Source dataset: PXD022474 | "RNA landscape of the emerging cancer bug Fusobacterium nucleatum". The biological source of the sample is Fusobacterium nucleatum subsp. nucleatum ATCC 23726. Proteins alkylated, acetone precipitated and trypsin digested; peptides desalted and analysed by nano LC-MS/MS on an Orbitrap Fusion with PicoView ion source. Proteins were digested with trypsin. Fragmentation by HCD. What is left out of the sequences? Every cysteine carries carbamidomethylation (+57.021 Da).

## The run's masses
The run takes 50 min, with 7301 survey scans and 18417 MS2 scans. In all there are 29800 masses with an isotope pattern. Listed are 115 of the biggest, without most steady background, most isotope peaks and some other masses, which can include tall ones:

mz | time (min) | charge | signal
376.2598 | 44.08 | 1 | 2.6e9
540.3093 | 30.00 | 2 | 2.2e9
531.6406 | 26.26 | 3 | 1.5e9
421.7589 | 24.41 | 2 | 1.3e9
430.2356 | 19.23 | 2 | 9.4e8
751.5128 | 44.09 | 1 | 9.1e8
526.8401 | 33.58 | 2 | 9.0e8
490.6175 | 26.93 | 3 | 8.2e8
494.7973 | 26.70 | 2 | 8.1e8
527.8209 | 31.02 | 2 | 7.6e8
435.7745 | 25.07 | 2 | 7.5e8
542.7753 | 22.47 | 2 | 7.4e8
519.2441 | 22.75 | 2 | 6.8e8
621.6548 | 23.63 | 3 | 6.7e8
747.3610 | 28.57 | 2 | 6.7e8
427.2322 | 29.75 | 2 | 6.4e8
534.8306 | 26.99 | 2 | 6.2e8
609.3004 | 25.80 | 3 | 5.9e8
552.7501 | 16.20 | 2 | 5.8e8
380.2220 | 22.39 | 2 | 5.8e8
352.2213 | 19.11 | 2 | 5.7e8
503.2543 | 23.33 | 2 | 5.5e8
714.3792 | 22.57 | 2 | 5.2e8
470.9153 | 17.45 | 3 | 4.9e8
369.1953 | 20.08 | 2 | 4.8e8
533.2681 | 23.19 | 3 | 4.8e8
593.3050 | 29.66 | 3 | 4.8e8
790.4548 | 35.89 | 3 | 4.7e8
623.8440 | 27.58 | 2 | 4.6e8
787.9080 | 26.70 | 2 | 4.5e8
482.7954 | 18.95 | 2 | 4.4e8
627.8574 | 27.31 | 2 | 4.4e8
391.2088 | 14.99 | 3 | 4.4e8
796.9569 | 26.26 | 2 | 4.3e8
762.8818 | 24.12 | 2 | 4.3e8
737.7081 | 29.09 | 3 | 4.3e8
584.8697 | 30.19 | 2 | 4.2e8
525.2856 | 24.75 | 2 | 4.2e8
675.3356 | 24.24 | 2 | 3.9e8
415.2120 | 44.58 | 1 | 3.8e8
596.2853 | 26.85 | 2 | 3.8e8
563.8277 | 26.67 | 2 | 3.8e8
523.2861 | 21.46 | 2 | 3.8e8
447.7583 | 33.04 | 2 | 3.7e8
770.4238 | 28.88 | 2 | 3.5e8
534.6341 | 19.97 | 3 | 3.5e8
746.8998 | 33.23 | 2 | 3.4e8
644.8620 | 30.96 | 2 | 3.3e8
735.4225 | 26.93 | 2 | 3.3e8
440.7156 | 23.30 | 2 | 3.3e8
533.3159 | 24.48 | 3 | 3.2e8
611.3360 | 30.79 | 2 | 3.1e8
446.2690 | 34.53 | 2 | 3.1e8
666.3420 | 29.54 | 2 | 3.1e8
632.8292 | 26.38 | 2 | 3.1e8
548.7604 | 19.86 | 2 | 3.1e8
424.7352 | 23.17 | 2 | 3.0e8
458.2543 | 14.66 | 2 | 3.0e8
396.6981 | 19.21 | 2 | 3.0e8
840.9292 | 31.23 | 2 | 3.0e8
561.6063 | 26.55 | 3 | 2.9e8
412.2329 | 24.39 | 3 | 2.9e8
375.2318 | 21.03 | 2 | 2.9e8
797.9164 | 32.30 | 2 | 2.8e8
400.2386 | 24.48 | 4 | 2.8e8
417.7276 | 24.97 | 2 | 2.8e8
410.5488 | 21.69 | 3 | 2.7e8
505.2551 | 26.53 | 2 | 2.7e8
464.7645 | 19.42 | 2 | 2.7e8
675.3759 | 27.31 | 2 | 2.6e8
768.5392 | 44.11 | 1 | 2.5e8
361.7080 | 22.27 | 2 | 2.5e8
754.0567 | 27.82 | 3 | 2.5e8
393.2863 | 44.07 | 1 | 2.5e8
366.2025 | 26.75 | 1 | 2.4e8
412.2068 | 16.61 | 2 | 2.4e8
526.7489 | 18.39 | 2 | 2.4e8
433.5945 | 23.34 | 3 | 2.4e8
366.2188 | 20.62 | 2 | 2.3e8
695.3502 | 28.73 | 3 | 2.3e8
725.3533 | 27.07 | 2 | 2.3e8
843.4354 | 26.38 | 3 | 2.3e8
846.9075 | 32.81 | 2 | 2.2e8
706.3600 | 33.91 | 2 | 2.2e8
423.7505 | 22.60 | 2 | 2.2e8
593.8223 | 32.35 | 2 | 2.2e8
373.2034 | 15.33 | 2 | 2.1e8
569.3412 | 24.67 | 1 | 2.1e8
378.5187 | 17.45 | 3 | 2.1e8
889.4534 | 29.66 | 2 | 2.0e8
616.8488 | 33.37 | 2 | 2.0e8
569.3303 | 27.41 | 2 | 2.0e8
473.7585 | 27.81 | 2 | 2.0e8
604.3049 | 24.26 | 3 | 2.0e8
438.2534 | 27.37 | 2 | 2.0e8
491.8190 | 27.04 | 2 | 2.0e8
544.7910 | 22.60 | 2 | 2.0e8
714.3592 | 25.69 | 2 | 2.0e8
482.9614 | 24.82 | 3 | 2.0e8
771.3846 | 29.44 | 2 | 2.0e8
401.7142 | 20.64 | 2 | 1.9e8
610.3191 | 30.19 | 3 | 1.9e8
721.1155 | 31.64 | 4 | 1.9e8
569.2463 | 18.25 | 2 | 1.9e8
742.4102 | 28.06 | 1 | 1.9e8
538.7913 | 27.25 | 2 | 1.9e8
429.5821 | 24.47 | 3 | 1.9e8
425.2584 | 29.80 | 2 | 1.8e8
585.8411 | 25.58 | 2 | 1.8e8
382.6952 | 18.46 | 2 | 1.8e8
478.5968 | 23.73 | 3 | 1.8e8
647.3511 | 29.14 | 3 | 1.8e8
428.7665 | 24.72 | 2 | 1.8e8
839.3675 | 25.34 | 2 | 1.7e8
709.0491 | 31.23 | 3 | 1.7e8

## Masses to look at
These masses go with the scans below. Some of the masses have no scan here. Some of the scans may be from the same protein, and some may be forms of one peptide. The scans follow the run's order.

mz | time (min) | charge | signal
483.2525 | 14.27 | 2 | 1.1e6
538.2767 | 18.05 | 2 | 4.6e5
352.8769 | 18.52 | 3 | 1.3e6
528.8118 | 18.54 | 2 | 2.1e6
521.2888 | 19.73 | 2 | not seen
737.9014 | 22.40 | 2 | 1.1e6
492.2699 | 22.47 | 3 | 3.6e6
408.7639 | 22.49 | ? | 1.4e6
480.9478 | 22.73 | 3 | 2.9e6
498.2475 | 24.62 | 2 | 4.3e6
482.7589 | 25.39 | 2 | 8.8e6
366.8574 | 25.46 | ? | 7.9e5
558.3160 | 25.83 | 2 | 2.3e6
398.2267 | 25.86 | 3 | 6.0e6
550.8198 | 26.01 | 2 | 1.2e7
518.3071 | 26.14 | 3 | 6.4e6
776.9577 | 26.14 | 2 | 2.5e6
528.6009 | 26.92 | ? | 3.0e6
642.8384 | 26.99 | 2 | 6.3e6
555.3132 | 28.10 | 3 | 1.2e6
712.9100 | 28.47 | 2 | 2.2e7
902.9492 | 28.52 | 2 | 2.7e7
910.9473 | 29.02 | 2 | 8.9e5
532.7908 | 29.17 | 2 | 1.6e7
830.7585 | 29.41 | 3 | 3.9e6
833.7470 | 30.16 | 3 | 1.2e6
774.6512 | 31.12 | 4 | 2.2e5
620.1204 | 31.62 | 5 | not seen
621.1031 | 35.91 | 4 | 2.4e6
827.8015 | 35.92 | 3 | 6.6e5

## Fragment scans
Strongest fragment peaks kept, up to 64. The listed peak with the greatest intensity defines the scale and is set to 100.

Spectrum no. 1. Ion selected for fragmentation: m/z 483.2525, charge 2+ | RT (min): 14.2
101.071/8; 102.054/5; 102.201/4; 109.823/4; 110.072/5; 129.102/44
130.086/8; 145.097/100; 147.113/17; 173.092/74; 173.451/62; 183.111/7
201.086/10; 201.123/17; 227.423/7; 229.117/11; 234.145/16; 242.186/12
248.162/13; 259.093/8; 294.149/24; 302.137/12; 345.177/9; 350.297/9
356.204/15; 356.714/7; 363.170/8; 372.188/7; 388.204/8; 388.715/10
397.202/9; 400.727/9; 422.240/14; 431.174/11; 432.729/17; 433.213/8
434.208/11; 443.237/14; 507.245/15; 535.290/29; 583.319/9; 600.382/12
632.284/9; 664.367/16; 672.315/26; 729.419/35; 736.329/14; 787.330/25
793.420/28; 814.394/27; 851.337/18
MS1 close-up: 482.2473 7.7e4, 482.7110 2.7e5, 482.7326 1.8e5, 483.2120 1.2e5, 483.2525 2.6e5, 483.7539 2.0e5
Peak identities: 147.113 -> y1, 294.149 -> y2, 422.240 -> y3, 664.367 -> y5, 793.420 -> y6, 397.202 -> y6(2+), 432.729 -> y7(2+), 173.092 -> b2, 302.137 -> b3, 431.174 -> b4, 129.102 -> y1-H2O, 130.086 -> y1-NH3, 388.204 -> y6-H2O(2+), 400.727 -> y7-CH4SO(2+), 145.097 -> a2, 102.054 -> imm E
Top candidate: TAEEIKM[Oxidation]K [99%]

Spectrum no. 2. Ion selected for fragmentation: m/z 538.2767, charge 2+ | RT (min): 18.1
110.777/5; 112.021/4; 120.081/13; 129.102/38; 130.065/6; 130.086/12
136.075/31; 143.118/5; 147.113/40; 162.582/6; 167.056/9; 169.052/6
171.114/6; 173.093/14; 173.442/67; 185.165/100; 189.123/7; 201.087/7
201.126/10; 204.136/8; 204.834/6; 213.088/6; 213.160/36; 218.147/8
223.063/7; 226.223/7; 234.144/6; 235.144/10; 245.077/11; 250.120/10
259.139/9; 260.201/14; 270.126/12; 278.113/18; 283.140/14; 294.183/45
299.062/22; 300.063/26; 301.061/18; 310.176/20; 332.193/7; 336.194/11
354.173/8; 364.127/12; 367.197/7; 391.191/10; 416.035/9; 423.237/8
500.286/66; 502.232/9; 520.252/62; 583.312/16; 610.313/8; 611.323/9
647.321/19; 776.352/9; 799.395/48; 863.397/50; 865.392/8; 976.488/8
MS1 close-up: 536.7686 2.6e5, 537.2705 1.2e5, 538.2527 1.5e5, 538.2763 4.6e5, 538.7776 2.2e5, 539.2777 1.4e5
Peak identities: 147.113 -> y1, 218.147 -> y2, 332.193 -> y3, 500.286 -> y5, 647.321 -> y6, 776.352 -> y7, 863.397 -> y8, 976.488 -> y9, 213.160 -> b2, 129.102 -> y1-H2O, 130.086 -> y1-NH3, 201.126 -> y2-NH3, 799.395 -> y8-CH4SO, 185.165 -> a2, 283.140 -> int PAN
Top candidate: VLSEM[Oxidation]PANAK [99%]

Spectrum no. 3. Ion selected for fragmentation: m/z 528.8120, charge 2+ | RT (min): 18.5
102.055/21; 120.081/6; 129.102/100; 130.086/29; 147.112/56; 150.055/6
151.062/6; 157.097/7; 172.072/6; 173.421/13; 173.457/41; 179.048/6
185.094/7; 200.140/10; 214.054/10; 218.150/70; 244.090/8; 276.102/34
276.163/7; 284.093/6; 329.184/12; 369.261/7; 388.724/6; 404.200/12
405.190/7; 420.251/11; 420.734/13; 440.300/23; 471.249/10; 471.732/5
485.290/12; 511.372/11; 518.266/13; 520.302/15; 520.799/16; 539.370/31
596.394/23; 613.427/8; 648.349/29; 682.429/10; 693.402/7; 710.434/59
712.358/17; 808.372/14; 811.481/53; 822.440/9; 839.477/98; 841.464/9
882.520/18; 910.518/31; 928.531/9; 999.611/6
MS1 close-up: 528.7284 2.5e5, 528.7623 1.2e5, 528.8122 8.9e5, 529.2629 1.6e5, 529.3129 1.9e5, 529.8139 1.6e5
Peak identities: 147.112 -> y1, 218.150 -> y2, 518.266 -> y5, 369.261 -> b3, 440.300 -> b4, 539.370 -> b5, 596.394 -> b6, 710.434 -> b7, 839.477 -> b8, 910.518 -> b9, 129.102 -> y1-H2O, 130.086 -> y1-NH3, 200.140 -> y2-H2O, 329.184 -> y3-H2O, 882.520 -> y9-H2O, 693.402 -> b7-NH3, 822.440 -> b8-NH3, 511.372 -> a5, 811.481 -> a8, 520.302 -> precursor-NH3(2+), 157.097 -> int VG, 172.072 -> int GN, 102.055 -> imm E, 520.799 -> precursor-NH3(2+) isotope
Top candidate: RVLAVGNEAK [99%]

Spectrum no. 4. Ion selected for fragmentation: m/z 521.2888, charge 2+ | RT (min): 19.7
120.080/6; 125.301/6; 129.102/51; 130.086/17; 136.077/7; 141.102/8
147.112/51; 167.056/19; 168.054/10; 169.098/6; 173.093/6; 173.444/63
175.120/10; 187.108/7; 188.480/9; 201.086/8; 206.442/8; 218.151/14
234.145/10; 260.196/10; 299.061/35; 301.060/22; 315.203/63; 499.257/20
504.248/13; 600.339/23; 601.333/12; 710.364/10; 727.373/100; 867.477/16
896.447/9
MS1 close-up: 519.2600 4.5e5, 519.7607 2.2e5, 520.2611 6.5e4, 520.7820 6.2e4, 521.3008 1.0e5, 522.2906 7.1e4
Peak identities: no ion series assigned
Top candidate: unidentified

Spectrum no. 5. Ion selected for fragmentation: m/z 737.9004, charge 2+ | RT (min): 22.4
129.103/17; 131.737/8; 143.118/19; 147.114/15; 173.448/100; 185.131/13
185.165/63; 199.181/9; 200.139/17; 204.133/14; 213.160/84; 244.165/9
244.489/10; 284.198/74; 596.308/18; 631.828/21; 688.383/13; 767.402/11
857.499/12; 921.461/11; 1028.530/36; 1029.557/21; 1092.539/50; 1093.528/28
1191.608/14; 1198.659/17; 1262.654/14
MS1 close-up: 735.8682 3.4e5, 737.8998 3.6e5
Peak identities: 147.114 -> y1, 204.133 -> y2, 1092.539 -> y10, 1191.608 -> y11, 596.308 -> y11(2+), 1262.654 -> y12, 631.828 -> y12(2+), 213.160 -> b2, 284.198 -> b3, 129.103 -> y1-H2O, 185.165 -> a2, 185.131 -> int LA, 200.139 -> int AK
Top candidate: VLAVGNEAKEM[Oxidation]LGK [90%]

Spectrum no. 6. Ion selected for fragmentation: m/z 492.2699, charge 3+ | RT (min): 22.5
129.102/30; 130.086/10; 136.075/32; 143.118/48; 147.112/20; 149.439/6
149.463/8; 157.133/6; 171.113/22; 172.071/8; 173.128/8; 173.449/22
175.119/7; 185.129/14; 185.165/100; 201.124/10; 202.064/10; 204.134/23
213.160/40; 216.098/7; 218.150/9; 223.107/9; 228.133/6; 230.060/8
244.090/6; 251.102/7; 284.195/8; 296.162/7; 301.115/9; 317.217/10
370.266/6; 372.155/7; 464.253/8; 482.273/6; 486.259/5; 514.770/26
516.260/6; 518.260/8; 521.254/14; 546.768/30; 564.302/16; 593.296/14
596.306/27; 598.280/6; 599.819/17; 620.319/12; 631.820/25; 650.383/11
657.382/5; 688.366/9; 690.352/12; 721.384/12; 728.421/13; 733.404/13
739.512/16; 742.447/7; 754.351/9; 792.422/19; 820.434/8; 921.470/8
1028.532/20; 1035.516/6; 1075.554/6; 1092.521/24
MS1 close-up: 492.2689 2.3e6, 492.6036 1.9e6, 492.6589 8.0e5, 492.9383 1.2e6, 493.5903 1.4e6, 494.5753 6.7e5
Same neutral mass as scan 5, in a different charge state and at about the same time. The peaks in common include scan 5's b2, b3, y1, y2, y10, y11(2+) and y12(2+).
Peak identities: 147.112 -> y1, 204.134 -> y2, 317.217 -> y3, 464.253 -> y4, 593.296 -> y5, 721.384 -> y6, 792.422 -> y7, 921.470 -> y8, 1035.516 -> y9, 518.260 -> y9(2+), 1092.521 -> y10, 546.768 -> y10(2+), 596.306 -> y11(2+), 631.820 -> y12(2+), 688.366 -> y13(2+), 213.160 -> b2, 284.195 -> b3, 129.102 -> y1-H2O, 130.086 -> y1-NH3, 1028.532 -> y10-CH4SO, 514.770 -> y10-CH4SO(2+), 564.302 -> y11-CH4SO(2+), 185.165 -> a2, 486.259 -> precursor-H2O(3+), 143.118 -> int AV-CO, 157.133 -> int LA-CO, 171.113 -> int AV, 172.071 -> int GN, 185.129 -> int LA, 228.133 -> int AVG, 301.115 -> int GNE
Top candidate: VLAVGNEAKEM[Oxidation]LGK [99%]
Probable co-eluting peptide: YSLVSSEAK (2+), giving 218.150 -> y2, 251.102 -> b2, 521.254 -> y5, 620.319 -> y6, 733.404 -> y7, 820.434 -> y8

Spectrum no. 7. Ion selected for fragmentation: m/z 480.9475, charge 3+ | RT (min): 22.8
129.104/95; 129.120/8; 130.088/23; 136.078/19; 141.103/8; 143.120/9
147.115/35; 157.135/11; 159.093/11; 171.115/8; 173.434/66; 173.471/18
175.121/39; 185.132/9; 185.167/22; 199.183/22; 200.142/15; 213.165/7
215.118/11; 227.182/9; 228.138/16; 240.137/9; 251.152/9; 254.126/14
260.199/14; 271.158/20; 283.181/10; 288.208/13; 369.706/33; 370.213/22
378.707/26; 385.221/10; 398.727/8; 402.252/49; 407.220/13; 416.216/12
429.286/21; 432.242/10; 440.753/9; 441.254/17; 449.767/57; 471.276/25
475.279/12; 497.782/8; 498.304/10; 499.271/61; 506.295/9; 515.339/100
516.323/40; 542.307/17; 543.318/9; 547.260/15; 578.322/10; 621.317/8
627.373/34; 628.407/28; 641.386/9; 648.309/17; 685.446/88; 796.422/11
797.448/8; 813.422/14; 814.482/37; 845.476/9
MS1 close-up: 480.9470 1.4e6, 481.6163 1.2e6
Peak identities: 175.121 -> y1, 288.208 -> y2, 402.252 -> y3, 515.339 -> y4, 628.407 -> y5, 685.446 -> y6, 814.482 -> y7, 271.158 -> b2, 136.078 -> b2(2+), 370.213 -> b3, 499.271 -> b4, 627.373 -> b5, 378.707 -> b6(2+), 813.422 -> b7, 407.220 -> b7(2+), 385.221 -> y3-NH3, 498.304 -> y4-NH3, 797.448 -> y7-NH3, 254.126 -> b2-NH3, 369.706 -> b6-H2O(2+), 475.279 -> precursor-NH3(3+)
Top candidate: NRVEKEGILNIR [99%]

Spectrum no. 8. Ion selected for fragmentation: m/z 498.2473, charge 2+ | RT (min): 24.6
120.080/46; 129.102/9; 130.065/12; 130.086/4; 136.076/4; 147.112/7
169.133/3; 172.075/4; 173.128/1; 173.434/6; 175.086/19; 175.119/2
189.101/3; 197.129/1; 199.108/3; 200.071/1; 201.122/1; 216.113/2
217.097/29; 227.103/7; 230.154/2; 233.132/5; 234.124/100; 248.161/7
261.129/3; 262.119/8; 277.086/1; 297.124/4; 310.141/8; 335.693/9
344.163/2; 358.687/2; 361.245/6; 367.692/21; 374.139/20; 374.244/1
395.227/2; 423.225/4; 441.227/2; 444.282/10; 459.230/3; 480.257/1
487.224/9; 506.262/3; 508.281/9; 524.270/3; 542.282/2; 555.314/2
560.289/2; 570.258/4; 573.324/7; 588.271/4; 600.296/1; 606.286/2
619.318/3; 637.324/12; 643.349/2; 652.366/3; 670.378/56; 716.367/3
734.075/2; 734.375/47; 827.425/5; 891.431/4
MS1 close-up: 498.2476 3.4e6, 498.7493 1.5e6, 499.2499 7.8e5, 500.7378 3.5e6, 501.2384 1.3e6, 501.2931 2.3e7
Peak identities: 147.112 -> y1, 248.161 -> y2, 361.245 -> y3, 508.281 -> y4, 637.324 -> y5, 734.375 -> y6, 367.692 -> y6(2+), 441.227 -> y7(2+), 262.119 -> b2, 129.102 -> y1-H2O, 130.086 -> y1-NH3, 444.282 -> y4-CH4SO, 573.324 -> y5-CH4SO, 619.318 -> y5-H2O, 670.378 -> y6-CH4SO, 716.367 -> y6-H2O, 335.693 -> y6-CH4SO(2+), 358.687 -> y6-H2O(2+), 234.124 -> a2, 199.108 -> int PE-CO, 227.103 -> int PE, 233.132 -> int M[Oxidation]L-CO, 261.129 -> int M[Oxidation]L, 277.086 -> int EM[Oxidation], 374.139 -> int PEM[Oxidation], 487.224 -> int PEM[Oxidation]L, 588.271 -> int PEM[Oxidation]LT, 120.080 -> imm F
Top candidate: NFPEM[Oxidation]LTK [50%] / NFPEM[Oxidation]ITK [50%]

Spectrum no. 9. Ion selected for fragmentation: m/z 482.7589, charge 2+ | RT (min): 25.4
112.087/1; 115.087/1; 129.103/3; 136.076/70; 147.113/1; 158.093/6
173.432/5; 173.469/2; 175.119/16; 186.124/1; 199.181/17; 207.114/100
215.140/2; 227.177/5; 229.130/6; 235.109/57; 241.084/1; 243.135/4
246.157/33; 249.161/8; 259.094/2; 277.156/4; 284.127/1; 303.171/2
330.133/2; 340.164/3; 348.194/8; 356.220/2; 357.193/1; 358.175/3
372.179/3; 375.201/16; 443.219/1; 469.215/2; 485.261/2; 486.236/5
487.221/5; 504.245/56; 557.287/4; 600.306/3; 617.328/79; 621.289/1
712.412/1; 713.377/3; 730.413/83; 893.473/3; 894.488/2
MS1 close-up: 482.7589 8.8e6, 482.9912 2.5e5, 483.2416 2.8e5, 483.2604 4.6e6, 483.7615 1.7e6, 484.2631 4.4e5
Peak identities: 175.119 -> y1, 246.157 -> y2, 375.201 -> y3, 504.245 -> y4, 617.328 -> y5, 730.413 -> y6, 893.473 -> y7, 235.109 -> b2, 348.194 -> b3, 158.093 -> y1-NH3, 229.130 -> y2-NH3, 357.193 -> y3-H2O, 358.175 -> y3-NH3, 486.236 -> y4-H2O, 487.221 -> y4-NH3, 600.306 -> y5-NH3, 207.114 -> a2, 199.181 -> int LI-CO, 215.140 -> int IE-CO, 227.177 -> int LI, 241.084 -> int EE-H2O, 243.135 -> int IE, 249.161 -> int YL-CO, 259.094 -> int EE, 277.156 -> int YL, 330.133 -> int EEA, 356.220 -> int LIE, 372.179 -> int IEE, 443.219 -> int IEEA, 485.261 -> int LIEE, 112.087 -> imm R-NH3, 136.076 -> imm Y
Top candidate: AYLIEEAR [99%]

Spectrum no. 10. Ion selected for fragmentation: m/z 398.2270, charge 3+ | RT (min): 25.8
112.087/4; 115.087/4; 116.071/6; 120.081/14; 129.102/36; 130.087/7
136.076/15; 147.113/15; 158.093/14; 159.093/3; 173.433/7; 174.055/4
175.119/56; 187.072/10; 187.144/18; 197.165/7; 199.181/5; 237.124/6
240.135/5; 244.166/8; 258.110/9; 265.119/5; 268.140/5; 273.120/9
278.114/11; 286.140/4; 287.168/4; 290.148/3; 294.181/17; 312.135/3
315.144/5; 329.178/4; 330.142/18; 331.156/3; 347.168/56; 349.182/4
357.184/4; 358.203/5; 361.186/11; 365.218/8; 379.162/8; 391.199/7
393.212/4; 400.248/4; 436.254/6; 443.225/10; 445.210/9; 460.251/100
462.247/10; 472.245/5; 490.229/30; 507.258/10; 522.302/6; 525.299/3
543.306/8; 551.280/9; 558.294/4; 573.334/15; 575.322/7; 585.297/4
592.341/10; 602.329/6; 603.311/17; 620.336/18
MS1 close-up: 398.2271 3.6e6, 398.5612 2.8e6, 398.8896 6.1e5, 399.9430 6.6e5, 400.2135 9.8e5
Peak identities: 175.119 -> y1, 290.148 -> y2, 347.168 -> y3, 460.251 -> y4, 573.334 -> y5, 287.168 -> y5(2+), 393.212 -> b3, 507.258 -> b4, 620.336 -> b5, 158.093 -> y1-NH3, 273.120 -> y2-NH3, 330.142 -> y3-NH3, 443.225 -> y4-NH3, 490.229 -> b4-NH3, 602.329 -> b5-H2O, 603.311 -> b5-NH3, 365.218 -> a3, 592.341 -> a5, 237.124 -> int TY-CO, 265.119 -> int TY, 278.114 -> int YN, 286.140 -> int IGD, 379.162 -> int TYN, 391.199 -> int YNL, 112.087 -> imm R-NH3, 136.076 -> imm Y
Top candidate: KTYNLLIGDR [99%]

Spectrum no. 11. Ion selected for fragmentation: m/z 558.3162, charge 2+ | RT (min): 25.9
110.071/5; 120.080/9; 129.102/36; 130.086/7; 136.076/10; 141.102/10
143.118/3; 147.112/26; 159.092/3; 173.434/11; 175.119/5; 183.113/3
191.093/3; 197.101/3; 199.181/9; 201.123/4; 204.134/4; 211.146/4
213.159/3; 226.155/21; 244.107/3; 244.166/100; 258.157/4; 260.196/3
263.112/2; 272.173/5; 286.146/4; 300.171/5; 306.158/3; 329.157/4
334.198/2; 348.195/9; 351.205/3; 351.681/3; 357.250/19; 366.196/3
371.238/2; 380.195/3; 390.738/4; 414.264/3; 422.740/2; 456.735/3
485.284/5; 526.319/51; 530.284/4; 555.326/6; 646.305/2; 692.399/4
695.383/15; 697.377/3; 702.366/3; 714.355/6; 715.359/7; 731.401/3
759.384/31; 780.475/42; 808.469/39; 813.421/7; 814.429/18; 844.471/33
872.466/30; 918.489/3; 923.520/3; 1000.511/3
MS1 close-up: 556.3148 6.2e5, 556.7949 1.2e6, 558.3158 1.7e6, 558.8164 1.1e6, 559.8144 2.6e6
Peak identities: 147.112 -> y1, 244.166 -> y2, 357.250 -> y3, 329.157 -> b3, 555.326 -> b5, 702.366 -> b6, 351.681 -> b6(2+), 759.384 -> b7, 380.195 -> b7(2+), 872.466 -> b8, 129.102 -> y1-H2O, 130.086 -> y1-NH3, 226.155 -> y2-H2O, 197.101 -> b2-NH3, 695.383 -> b7-CH4SO, 808.469 -> b8-CH4SO, 844.471 -> a8, 526.319 -> precursor-CH4SO(2+)
Top candidate: GRDLLM[Oxidation]GLPK [99%]

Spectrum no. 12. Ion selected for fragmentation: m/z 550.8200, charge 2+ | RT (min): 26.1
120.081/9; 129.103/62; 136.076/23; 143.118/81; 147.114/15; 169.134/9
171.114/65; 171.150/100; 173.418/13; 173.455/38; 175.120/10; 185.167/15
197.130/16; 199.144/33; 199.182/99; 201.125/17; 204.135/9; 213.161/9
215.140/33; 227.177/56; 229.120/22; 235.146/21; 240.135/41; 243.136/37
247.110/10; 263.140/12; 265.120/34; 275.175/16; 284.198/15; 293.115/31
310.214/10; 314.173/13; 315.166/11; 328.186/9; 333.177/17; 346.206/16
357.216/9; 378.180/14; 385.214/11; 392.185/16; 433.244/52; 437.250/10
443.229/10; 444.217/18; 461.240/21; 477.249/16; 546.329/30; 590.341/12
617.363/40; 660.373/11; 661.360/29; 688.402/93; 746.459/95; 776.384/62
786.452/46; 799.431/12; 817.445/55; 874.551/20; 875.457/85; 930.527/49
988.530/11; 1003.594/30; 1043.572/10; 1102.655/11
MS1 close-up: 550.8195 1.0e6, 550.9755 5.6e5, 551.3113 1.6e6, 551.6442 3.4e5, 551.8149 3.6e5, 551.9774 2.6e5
Peak identities: 147.114 -> y1, 275.175 -> y3, 346.206 -> y4, 433.244 -> y5, 546.329 -> y6, 617.363 -> y7, 688.402 -> y8, 817.445 -> y9, 930.527 -> y10, 171.114 -> b2, 284.198 -> b3, 129.103 -> y1-H2O, 201.125 -> y2-NH3, 799.431 -> y9-H2O, 143.118 -> a2, 314.173 -> int LEA
Top candidate: AVLEAAISAGAK [99%]

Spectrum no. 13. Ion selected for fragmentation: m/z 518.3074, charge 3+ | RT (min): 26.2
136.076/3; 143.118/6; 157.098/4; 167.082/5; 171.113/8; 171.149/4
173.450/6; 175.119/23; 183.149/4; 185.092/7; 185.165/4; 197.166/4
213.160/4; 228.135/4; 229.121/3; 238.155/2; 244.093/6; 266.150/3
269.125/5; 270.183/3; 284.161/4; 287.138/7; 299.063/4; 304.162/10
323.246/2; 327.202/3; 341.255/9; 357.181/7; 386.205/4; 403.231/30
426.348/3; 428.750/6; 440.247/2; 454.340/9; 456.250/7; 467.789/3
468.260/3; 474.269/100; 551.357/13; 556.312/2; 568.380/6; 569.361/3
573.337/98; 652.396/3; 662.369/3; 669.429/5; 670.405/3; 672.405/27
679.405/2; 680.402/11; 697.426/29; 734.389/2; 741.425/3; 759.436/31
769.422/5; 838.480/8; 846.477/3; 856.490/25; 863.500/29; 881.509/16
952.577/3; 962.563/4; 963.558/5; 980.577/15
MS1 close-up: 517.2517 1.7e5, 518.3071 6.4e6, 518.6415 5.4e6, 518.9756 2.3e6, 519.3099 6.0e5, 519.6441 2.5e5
Peak identities: 175.119 -> y1, 304.162 -> y2, 403.231 -> y3, 474.269 -> y4, 573.337 -> y5, 672.405 -> y6, 759.436 -> y7, 856.490 -> y8, 428.750 -> y8(2+), 341.255 -> b3, 454.340 -> b4, 568.380 -> b5, 697.426 -> b6, 881.509 -> b8, 980.577 -> b9, 287.138 -> y2-NH3, 386.205 -> y3-NH3, 229.121 -> y4-NH3(2+), 556.312 -> y5-NH3, 741.425 -> y7-H2O, 838.480 -> y8-H2O, 323.246 -> b3-H2O, 551.357 -> b5-NH3, 680.402 -> b6-NH3, 863.500 -> b8-H2O, 962.563 -> b9-H2O, 963.558 -> b9-NH3, 426.348 -> a4, 669.429 -> a6, 143.118 -> int VA-CO, 157.098 -> int PS-CO, 167.082 -> int PS-H2O, 171.113 -> int VA, 185.092 -> int PS, 185.165 -> int IV-CO, 213.160 -> int IV, 228.135 -> int LN, 244.093 -> int NE, 266.150 -> int PSV-H2O, 270.183 -> int VVA, 284.161 -> int PSV, 327.202 -> int VLN, 456.250 -> int VLNE
Top candidate: KIVLNEPSVVAVER [99%]

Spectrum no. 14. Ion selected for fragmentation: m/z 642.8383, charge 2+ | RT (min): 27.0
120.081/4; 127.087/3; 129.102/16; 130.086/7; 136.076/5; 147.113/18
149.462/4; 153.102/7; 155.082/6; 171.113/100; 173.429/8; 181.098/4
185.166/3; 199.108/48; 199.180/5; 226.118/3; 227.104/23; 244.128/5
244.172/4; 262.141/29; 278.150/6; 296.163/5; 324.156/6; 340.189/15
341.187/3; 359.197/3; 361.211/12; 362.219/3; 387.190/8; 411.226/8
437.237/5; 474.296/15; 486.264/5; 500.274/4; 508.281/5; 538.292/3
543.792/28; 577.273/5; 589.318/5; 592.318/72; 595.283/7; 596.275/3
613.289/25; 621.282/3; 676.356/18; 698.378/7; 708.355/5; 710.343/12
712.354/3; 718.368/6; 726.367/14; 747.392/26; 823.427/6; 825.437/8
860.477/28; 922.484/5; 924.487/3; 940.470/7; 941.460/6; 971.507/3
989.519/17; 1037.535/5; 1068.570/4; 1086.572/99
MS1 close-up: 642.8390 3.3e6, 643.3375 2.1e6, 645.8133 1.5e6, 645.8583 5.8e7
Peak identities: 147.113 -> y1, 262.141 -> y2, 361.211 -> y3, 474.296 -> y4, 589.318 -> y5, 676.356 -> y6, 747.392 -> y7, 860.477 -> y8, 989.519 -> y9, 1086.572 -> y10, 543.792 -> y10(2+), 592.318 -> y11(2+), 199.108 -> b2, 296.163 -> b3, 538.292 -> b5, 129.102 -> y1-H2O, 130.086 -> y1-NH3, 244.128 -> y2-H2O, 971.507 -> y9-H2O, 486.264 -> y9-H2O(2+), 1068.570 -> y10-H2O, 181.098 -> b2-H2O, 278.150 -> b3-H2O, 171.113 -> a2, 227.104 -> int PE, 324.156 -> int PPE, 340.189 -> int PEL, 387.190 -> int LASD, 411.226 -> int PELA, 508.281 -> int PPELA, 613.289 -> int PELASD
Top candidate: TPPELASDIVDK [99%]

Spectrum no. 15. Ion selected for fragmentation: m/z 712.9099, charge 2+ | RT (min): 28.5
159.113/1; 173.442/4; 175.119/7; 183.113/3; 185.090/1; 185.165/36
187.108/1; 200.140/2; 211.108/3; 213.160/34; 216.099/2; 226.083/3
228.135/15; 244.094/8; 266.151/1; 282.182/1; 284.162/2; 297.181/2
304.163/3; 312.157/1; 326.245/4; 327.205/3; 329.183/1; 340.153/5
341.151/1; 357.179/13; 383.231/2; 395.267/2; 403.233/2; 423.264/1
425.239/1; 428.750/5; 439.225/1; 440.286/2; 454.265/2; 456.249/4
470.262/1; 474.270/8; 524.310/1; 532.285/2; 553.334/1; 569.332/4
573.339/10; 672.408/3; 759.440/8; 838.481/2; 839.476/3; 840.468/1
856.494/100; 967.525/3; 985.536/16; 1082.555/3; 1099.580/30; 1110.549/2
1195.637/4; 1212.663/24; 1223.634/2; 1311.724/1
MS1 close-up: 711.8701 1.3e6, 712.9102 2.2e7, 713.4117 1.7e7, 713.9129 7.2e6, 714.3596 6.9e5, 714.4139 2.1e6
Against scan 13, this peptide measures about 128.10 Da lighter. Recurring here: that scan's y2, y3, y4, y5, y6, y7, y8 and y8(2+). Moved by the same mass: that scan's b3 to 213.160 (b2 here), b4 to 326.245 (b3 here), b5 to 440.286 (b4 here), b6 to 569.332 (b5 here).
Peak identities: 175.119 -> y1, 304.163 -> y2, 403.233 -> y3, 474.270 -> y4, 573.339 -> y5, 672.408 -> y6, 759.440 -> y7, 856.494 -> y8, 428.750 -> y8(2+), 985.536 -> y9, 1099.580 -> y10, 1212.663 -> y11, 1311.724 -> y12, 213.160 -> b2, 326.245 -> b3, 440.286 -> b4, 569.332 -> b5, 838.481 -> y8-H2O, 967.525 -> y9-H2O, 1082.555 -> y10-NH3, 1195.637 -> y11-NH3, 423.264 -> b4-NH3, 185.165 -> a2, 159.113 -> int SV-CO, 187.108 -> int SV, 200.140 -> int LN-CO, 216.099 -> int NE-CO, 226.083 -> int NE-H2O, 228.135 -> int LN, 244.094 -> int NE, 266.151 -> int PSV-H2O, 284.162 -> int PSV, 327.205 -> int VLN, 357.179 -> int LNE, 383.231 -> int PSVV, 454.265 -> int PSVVA, 456.249 -> int VLNE, 553.334 -> int PSVVAV
Top candidate: IVLNEPSVVAVER [99%]

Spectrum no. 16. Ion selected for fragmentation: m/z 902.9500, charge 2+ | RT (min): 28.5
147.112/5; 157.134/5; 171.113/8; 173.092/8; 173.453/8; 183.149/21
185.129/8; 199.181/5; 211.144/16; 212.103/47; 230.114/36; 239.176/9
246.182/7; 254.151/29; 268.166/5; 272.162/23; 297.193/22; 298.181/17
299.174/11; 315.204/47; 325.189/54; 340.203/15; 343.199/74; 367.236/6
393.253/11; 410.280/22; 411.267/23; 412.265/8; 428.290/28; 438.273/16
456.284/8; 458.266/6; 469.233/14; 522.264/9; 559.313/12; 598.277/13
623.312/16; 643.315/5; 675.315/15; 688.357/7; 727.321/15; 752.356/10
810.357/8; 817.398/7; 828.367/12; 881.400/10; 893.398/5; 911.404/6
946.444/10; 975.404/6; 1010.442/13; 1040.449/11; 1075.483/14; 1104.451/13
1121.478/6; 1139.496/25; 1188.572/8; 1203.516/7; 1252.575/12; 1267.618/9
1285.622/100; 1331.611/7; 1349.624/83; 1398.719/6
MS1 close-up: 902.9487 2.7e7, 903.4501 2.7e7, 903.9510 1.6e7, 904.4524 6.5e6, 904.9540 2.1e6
Peak identities: 147.112 -> y1, 246.182 -> y2, 522.264 -> y4, 623.312 -> y5, 752.356 -> y6, 881.400 -> y7, 1010.442 -> y8, 1139.496 -> y9, 1252.575 -> y10, 1349.624 -> y11, 675.315 -> y11(2+), 171.113 -> b2, 272.162 -> b3, 343.199 -> b4, 456.284 -> b5, 458.266 -> y4-CH4SO, 559.313 -> y5-CH4SO, 688.357 -> y6-CH4SO, 817.398 -> y7-CH4SO, 946.444 -> y8-CH4SO, 1075.483 -> y9-CH4SO, 1121.478 -> y9-H2O, 1188.572 -> y10-CH4SO, 1285.622 -> y11-CH4SO, 1331.611 -> y11-H2O, 643.315 -> y11-CH4SO(2+), 254.151 -> b3-H2O, 325.189 -> b4-H2O, 438.273 -> b5-H2O, 315.204 -> a4, 428.290 -> a5, 212.103 -> int GTA-H2O, 230.114 -> int GTA, 469.233 -> int PLEE, 598.277 -> int PLEEE, 727.321 -> int PLEEEE
Top candidate: IGTALPLEEEETM[Oxidation]EVK [99%]

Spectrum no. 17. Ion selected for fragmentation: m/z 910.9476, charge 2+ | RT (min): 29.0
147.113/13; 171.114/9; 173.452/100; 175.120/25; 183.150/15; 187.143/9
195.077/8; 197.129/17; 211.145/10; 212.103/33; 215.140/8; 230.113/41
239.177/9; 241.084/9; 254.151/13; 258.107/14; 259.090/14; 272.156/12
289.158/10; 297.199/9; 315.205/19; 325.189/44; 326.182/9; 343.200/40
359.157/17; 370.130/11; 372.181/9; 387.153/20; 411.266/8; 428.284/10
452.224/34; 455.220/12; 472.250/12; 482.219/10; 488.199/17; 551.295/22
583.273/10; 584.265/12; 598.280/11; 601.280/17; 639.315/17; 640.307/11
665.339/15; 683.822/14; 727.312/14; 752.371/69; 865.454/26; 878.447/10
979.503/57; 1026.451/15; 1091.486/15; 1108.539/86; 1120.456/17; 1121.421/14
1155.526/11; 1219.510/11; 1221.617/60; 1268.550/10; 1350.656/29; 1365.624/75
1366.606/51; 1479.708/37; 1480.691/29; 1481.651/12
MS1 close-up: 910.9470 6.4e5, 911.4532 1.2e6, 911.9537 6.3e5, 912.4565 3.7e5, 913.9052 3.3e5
Peak identities: 147.113 -> y1, 639.315 -> y5, 1268.550 -> y10, 1365.624 -> y11, 171.114 -> b2, 272.156 -> b3, 343.200 -> b4, 254.151 -> b3-H2O, 325.189 -> b4-H2O, 315.205 -> a4
Top candidate: IGTALPLEEEETM[Dioxidation]EVK [40%]

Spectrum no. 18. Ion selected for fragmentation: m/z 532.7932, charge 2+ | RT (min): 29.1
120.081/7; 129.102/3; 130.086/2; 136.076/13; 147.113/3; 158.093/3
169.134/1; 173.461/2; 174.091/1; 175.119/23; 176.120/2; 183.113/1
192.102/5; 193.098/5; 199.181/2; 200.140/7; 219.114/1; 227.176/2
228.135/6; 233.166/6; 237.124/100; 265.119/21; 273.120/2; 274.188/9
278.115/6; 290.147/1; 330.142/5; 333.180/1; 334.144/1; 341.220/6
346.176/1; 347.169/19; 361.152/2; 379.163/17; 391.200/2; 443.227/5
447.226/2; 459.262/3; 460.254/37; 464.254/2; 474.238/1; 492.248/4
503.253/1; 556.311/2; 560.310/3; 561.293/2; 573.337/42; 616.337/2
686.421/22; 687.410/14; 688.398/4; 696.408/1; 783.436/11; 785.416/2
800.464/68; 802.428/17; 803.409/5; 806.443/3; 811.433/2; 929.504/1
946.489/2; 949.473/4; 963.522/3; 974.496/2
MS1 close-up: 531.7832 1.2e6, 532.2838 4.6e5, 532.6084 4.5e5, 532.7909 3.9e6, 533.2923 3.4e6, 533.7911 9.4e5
Against scan 10, the neutral mass is about 128.09 Da lighter. Recurring here: scan 10's y1, y2, y3, y4 and y5. Shifted by that mass: scan 10's b3 to 265.119 (b2 here), b4 to 379.163 (b3 here), b5 to 492.248 (b4 here).
Peak identities: 175.119 -> y1, 290.147 -> y2, 347.169 -> y3, 460.254 -> y4, 573.337 -> y5, 686.421 -> y6, 800.464 -> y7, 963.522 -> y8, 265.119 -> b2, 379.163 -> b3, 492.248 -> b4, 158.093 -> y1-NH3, 273.120 -> y2-NH3, 330.142 -> y3-NH3, 443.227 -> y4-NH3, 556.311 -> y5-NH3, 783.436 -> y7-NH3, 361.152 -> b3-H2O, 474.238 -> b4-H2O, 237.124 -> a2, 464.254 -> a4, 199.181 -> int LL-CO, 200.140 -> int NL-CO, 227.176 -> int LL, 228.135 -> int NL, 278.115 -> int YN, 341.220 -> int NLL, 391.200 -> int YNL, 136.076 -> imm Y, 176.120 -> y1 isotope
Top candidate: TYNLLIGDR [99%]

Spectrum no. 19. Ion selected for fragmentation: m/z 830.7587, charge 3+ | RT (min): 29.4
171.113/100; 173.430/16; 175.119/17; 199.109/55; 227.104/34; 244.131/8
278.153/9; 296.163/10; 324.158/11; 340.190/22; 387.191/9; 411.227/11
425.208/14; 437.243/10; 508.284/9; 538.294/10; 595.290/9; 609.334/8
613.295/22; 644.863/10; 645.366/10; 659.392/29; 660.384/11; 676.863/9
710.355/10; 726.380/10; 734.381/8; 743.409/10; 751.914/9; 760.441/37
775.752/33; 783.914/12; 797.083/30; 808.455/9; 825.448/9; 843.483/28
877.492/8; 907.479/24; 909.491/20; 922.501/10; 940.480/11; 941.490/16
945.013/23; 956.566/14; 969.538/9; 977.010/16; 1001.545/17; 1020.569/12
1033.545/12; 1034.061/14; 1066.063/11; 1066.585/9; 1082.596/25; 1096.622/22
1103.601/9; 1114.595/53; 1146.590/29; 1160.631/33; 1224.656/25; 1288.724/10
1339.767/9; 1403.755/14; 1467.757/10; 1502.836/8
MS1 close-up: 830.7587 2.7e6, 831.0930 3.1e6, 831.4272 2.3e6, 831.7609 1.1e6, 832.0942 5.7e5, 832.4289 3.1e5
Compared with scan 14, the neutral mass is about 1205.59 Da heavier. Recurring here: scan 14's b2, b3 and b5. Moved by the same mass, divided by the ion's charge: that scan's y2 to 1467.757 (y14 here), y10(2+) to 1146.590 (y22(2+) here).
Peak identities: 175.119 -> y1, 659.392 -> y7, 760.441 -> y8, 907.479 -> y9, 1020.569 -> y10, 676.863 -> y13(2+), 1467.757 -> y14, 734.381 -> y14(2+), 783.914 -> y15(2+), 941.490 -> y18(2+), 977.010 -> y19(2+), 1033.545 -> y20(2+), 1146.590 -> y22(2+), 797.083 -> y23(3+), 199.109 -> b2, 296.163 -> b3, 425.208 -> b4, 538.294 -> b5, 609.334 -> b6, 743.409 -> y8-NH3, 843.483 -> y9-CH4SO, 956.566 -> y10-CH4SO, 1103.601 -> y11-CH4SO, 1160.631 -> y12-CH4SO, 1288.724 -> y13-CH4SO, 644.863 -> y13-CH4SO(2+), 1403.755 -> y14-CH4SO, 751.914 -> y15-CH4SO(2+), 909.491 -> y18-CH4SO(2+), 1001.545 -> y20-CH4SO(2+), 1114.595 -> y22-CH4SO(2+), 278.153 -> b3-H2O, 171.113 -> a2, 324.158 -> int PPE, 340.190 -> int PEL, 387.191 -> int LASD, 411.227 -> int PELA, 437.243 -> int PPEL, 508.284 -> int PPELA, 613.295 -> int PELASD, 645.366 -> y13-CH4SO(2+) isotope
Top candidate: TPPELASDIVDKGM[Oxidation]IM[Oxidation]TGGGSLIR [99%]

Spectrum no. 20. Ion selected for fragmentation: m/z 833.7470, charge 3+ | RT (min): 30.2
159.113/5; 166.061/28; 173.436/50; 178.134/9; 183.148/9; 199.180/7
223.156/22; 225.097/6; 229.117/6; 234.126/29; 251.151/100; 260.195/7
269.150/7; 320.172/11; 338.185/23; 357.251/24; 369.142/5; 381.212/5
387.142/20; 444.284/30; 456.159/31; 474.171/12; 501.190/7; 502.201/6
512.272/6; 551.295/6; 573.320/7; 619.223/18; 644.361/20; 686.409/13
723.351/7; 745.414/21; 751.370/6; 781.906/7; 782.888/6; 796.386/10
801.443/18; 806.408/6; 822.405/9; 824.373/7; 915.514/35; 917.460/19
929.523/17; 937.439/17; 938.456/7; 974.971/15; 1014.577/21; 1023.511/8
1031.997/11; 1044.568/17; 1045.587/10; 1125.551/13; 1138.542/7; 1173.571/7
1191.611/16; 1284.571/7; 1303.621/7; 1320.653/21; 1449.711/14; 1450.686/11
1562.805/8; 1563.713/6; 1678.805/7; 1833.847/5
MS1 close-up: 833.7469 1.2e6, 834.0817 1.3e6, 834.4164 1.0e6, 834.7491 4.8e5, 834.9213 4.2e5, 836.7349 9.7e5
Peak identities: 260.195 -> y2, 357.251 -> y3, 444.284 -> y4, 573.320 -> y5, 686.409 -> y6, 801.443 -> y7, 929.523 -> y8, 1044.568 -> y9, 1191.611 -> y10, 1320.653 -> y11, 1449.711 -> y12, 1562.805 -> y13, 781.906 -> y13(2+), 917.460 -> y16(2+), 974.971 -> y17(2+), 1031.997 -> y18(2+), 251.151 -> b2, 338.185 -> b3, 551.295 -> b5, 723.351 -> b7, 822.405 -> b8, 937.439 -> b9, 1303.621 -> y11-NH3, 320.172 -> b3-H2O, 223.156 -> a2, 225.097 -> int HS, 229.117 -> int DL
Top candidate: LHSVNN[Deamidated]GVDLEEFDKDIESPIK [99%]

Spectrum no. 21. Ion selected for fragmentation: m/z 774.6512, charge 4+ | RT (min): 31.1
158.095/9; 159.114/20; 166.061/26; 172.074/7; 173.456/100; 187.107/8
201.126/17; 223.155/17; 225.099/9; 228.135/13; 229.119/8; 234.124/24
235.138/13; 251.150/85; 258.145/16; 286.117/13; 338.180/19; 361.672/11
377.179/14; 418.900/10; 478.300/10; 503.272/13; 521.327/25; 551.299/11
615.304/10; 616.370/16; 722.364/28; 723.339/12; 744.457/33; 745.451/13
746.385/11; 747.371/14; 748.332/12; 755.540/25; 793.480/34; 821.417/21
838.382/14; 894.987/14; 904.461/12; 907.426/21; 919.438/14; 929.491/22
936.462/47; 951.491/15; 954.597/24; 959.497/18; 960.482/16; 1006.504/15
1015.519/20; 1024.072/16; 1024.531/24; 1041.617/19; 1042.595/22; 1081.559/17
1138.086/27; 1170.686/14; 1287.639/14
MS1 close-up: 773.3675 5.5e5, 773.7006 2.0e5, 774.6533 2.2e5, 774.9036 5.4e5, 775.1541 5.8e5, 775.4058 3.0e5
Compared with scan 20, this peptide measures about 596.36 Da heavier. The peaks in common include that scan's b2, b3 and b5.
Peak identities: 616.370 -> y5, 744.457 -> y6, 954.597 -> y8, 1041.617 -> y9, 521.327 -> y9(2+), 1170.686 -> y10, 894.987 -> y15(2+), 959.497 -> y16(2+), 1138.086 -> y19(2+), 746.385 -> y26(4+), 251.150 -> b2, 338.180 -> b3, 551.299 -> b5, 722.364 -> b7, 821.417 -> b8, 936.462 -> b9, 258.145 -> y2-H2O, 1015.519 -> y17-NH3(2+), 919.438 -> b9-NH3, 223.155 -> a2, 159.114 -> int SV-CO, 187.107 -> int SV, 225.099 -> int HS, 228.135 -> int LN, 229.119 -> int DL, 286.117 -> int NNG
Top candidate: LHSVNNGVDLEEFDKDIESPIKLNLEK [99%]

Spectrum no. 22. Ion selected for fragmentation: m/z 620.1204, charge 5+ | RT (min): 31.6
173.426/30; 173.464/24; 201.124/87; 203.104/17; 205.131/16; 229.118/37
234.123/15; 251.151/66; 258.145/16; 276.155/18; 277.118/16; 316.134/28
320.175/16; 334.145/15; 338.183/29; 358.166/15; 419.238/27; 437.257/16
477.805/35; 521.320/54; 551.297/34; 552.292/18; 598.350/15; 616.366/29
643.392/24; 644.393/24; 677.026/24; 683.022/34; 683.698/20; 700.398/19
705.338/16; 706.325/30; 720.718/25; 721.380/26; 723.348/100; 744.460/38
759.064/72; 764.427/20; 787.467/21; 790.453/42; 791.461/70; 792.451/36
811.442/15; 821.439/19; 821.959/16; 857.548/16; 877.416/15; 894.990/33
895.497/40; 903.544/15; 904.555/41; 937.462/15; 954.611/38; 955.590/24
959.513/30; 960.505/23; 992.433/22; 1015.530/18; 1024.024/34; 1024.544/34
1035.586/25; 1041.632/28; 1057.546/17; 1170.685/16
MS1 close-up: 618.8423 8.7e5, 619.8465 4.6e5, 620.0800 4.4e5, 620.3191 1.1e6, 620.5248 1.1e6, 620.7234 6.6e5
Against scan 21, the neutral mass is about 0.99 Da heavier. Shared peaks include scan 21's y5, y6, y8, y9, y9(2+), y10, y15(2+) and y16(2+). Moved by the same mass: scan 21's b7 to 723.348.
Peak identities: 276.155 -> y2, 616.366 -> y5, 744.460 -> y6, 857.548 -> y7, 954.611 -> y8, 477.805 -> y8(2+), 1041.632 -> y9, 521.320 -> y9(2+), 1170.685 -> y10, 894.990 -> y15(2+), 959.513 -> y16(2+), 1024.024 -> y17(2+), 683.022 -> y17(3+), 720.718 -> y18(3+), 759.064 -> y19(3+), 251.151 -> b2, 338.183 -> b3, 437.257 -> b4, 551.297 -> b5, 723.348 -> b7, 258.145 -> y2-H2O, 598.350 -> y5-H2O, 1015.530 -> y17-NH3(2+), 320.175 -> b3-H2O, 419.238 -> b4-H2O, 705.338 -> b7-H2O, 706.325 -> b7-NH3, 201.124 -> int DL-CO, 229.118 -> int DL, 277.118 -> int EF, 895.497 -> y15(2+) isotope
Top candidate: LHSVNN[Deamidated]GVDLEEFDKDIESPIKLNLEK [85%]

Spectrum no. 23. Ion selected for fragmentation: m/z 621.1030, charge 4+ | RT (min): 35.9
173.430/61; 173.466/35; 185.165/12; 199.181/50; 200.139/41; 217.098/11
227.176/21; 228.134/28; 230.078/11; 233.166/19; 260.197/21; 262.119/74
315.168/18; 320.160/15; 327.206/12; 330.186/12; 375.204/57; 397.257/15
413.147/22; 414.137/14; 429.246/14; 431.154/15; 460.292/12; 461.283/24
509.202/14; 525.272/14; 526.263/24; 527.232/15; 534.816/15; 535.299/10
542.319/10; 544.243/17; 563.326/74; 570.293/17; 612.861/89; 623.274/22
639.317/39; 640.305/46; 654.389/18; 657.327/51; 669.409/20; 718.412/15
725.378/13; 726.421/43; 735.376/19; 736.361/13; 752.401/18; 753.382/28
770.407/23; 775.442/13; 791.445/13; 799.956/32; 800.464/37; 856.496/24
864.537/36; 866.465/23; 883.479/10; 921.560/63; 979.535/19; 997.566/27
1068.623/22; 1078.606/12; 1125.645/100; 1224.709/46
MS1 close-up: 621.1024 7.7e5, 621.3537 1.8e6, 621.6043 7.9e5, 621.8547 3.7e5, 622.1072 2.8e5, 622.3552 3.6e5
Peak identities: 260.197 -> y2, 397.257 -> y3, 654.389 -> y5, 864.537 -> y7, 921.560 -> y8, 461.283 -> y8(2+), 1068.623 -> y9, 534.816 -> y9(2+), 1125.645 -> y10, 563.326 -> y10(2+), 1224.709 -> y11, 612.861 -> y11(2+), 669.409 -> y12(2+), 726.421 -> y13(2+), 799.956 -> y14(2+), 856.496 -> y15(2+), 752.401 -> y20(3+), 227.176 -> b2, 570.293 -> b5, 657.327 -> b6, 770.407 -> b7, 883.479 -> b8, 791.445 -> y14-NH3(2+), 639.317 -> b6-H2O, 640.305 -> b6-NH3, 753.382 -> b7-NH3, 866.465 -> b8-NH3, 199.181 -> a2, 200.139 -> int NI-CO, 228.134 -> int NI, 230.078 -> int DN, 262.119 -> int FN, 315.168 -> int NSI, 327.206 -> int NIV, 375.204 -> int IFN, 431.154 -> int DNNS, 800.464 -> y14(2+) isotope
Top candidate: LIDNNSIIFNIVGFGPLKEHLK [99%]

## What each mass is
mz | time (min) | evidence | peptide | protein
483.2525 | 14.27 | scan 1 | TAEEIKM[Oxidation]K | ppx2
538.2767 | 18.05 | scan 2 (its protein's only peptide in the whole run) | VLSEM[Oxidation]PANAK | von Willebrand factor type A domain protein (D5RAI5) (rests on one peptide)
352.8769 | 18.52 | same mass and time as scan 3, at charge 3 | RVLAVGNEAK | ppx2
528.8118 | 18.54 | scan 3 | RVLAVGNEAK | ppx2
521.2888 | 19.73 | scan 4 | unknown | -
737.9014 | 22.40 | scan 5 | VLAVGNEAKEM[Oxidation]LGK | ppx2
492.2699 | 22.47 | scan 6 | VLAVGNEAKEM[Oxidation]LGK | ppx2
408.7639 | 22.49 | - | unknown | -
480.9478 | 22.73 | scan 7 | NRVEKEGILNIR | Glycosyltransferase, group 1 family protein (D5RFG7)
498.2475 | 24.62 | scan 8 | NFPEM[Oxidation]LTK (I or L uncertain) | ppx2
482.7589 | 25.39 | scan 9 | AYLIEEAR | ppx2
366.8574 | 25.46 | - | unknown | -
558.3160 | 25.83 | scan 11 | GRDLLM[Oxidation]GLPK | ppx2
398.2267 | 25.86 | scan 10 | KTYNLLIGDR | ppx2
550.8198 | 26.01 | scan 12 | AVLEAAISAGAK | ppx2
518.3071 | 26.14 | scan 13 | KIVLNEPSVVAVER | ppx2
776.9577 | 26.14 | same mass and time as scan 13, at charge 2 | KIVLNEPSVVAVER | ppx2
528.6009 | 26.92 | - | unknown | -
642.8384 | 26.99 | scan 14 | TPPELASDIVDK | ppx2
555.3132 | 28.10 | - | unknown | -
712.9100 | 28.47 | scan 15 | IVLNEPSVVAVER | ppx2
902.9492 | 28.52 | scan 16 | IGTALPLEEEETM[Oxidation]EVK | ppx2
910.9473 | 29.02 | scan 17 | IGTALPLEEEETM[Dioxidation]EVK (only a guess) | ppx2, if the peptide is right
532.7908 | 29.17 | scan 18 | TYNLLIGDR | ppx2
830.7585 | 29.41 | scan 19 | TPPELASDIVDKGM[Oxidation]IM[Oxidation]TGGGSLIR | ppx2
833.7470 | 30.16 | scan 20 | LHSVNN[Deamidated]GVDLEEFDKDIESPIK | Glycosyltransferase, group 1 family protein (D5RFG7)
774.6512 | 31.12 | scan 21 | LHSVNNGVDLEEFDKDIESPIKLNLEK | Glycosyltransferase, group 1 family protein (D5RFG7)
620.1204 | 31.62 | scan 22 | LHSVNN[Deamidated]GVDLEEFDKDIESPIKLNLEK | Glycosyltransferase, group 1 family protein (D5RFG7)
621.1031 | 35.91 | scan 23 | LIDNNSIIFNIVGFGPLKEHLK | Glycosyltransferase, group 1 family protein (D5RFG7)
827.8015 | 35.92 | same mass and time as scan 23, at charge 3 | LIDNNSIIFNIVGFGPLKEHLK | Glycosyltransferase, group 1 family protein (D5RFG7)

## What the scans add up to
- Scans 1, 3, 5, 6, 8, 9, 10, 11, 12, 13, 14, 15, 16, 18 and 19: 14 peptides of Cell shape-determining protein MreB (ppx2, D5RB70). These scans cover residues 30-43, 47-61, 120-131, 133-140, 199-242 and 273-304 of its 342 residues. Scan 17 may belong here too.
- Scans 7, 20, 21, 22 and 23: 4 peptides of Glycosyltransferase, group 1 family protein (HMPREF0397_1952, D5RFG7). These scans cover residues 194-220 and 244-277 of its 403 residues.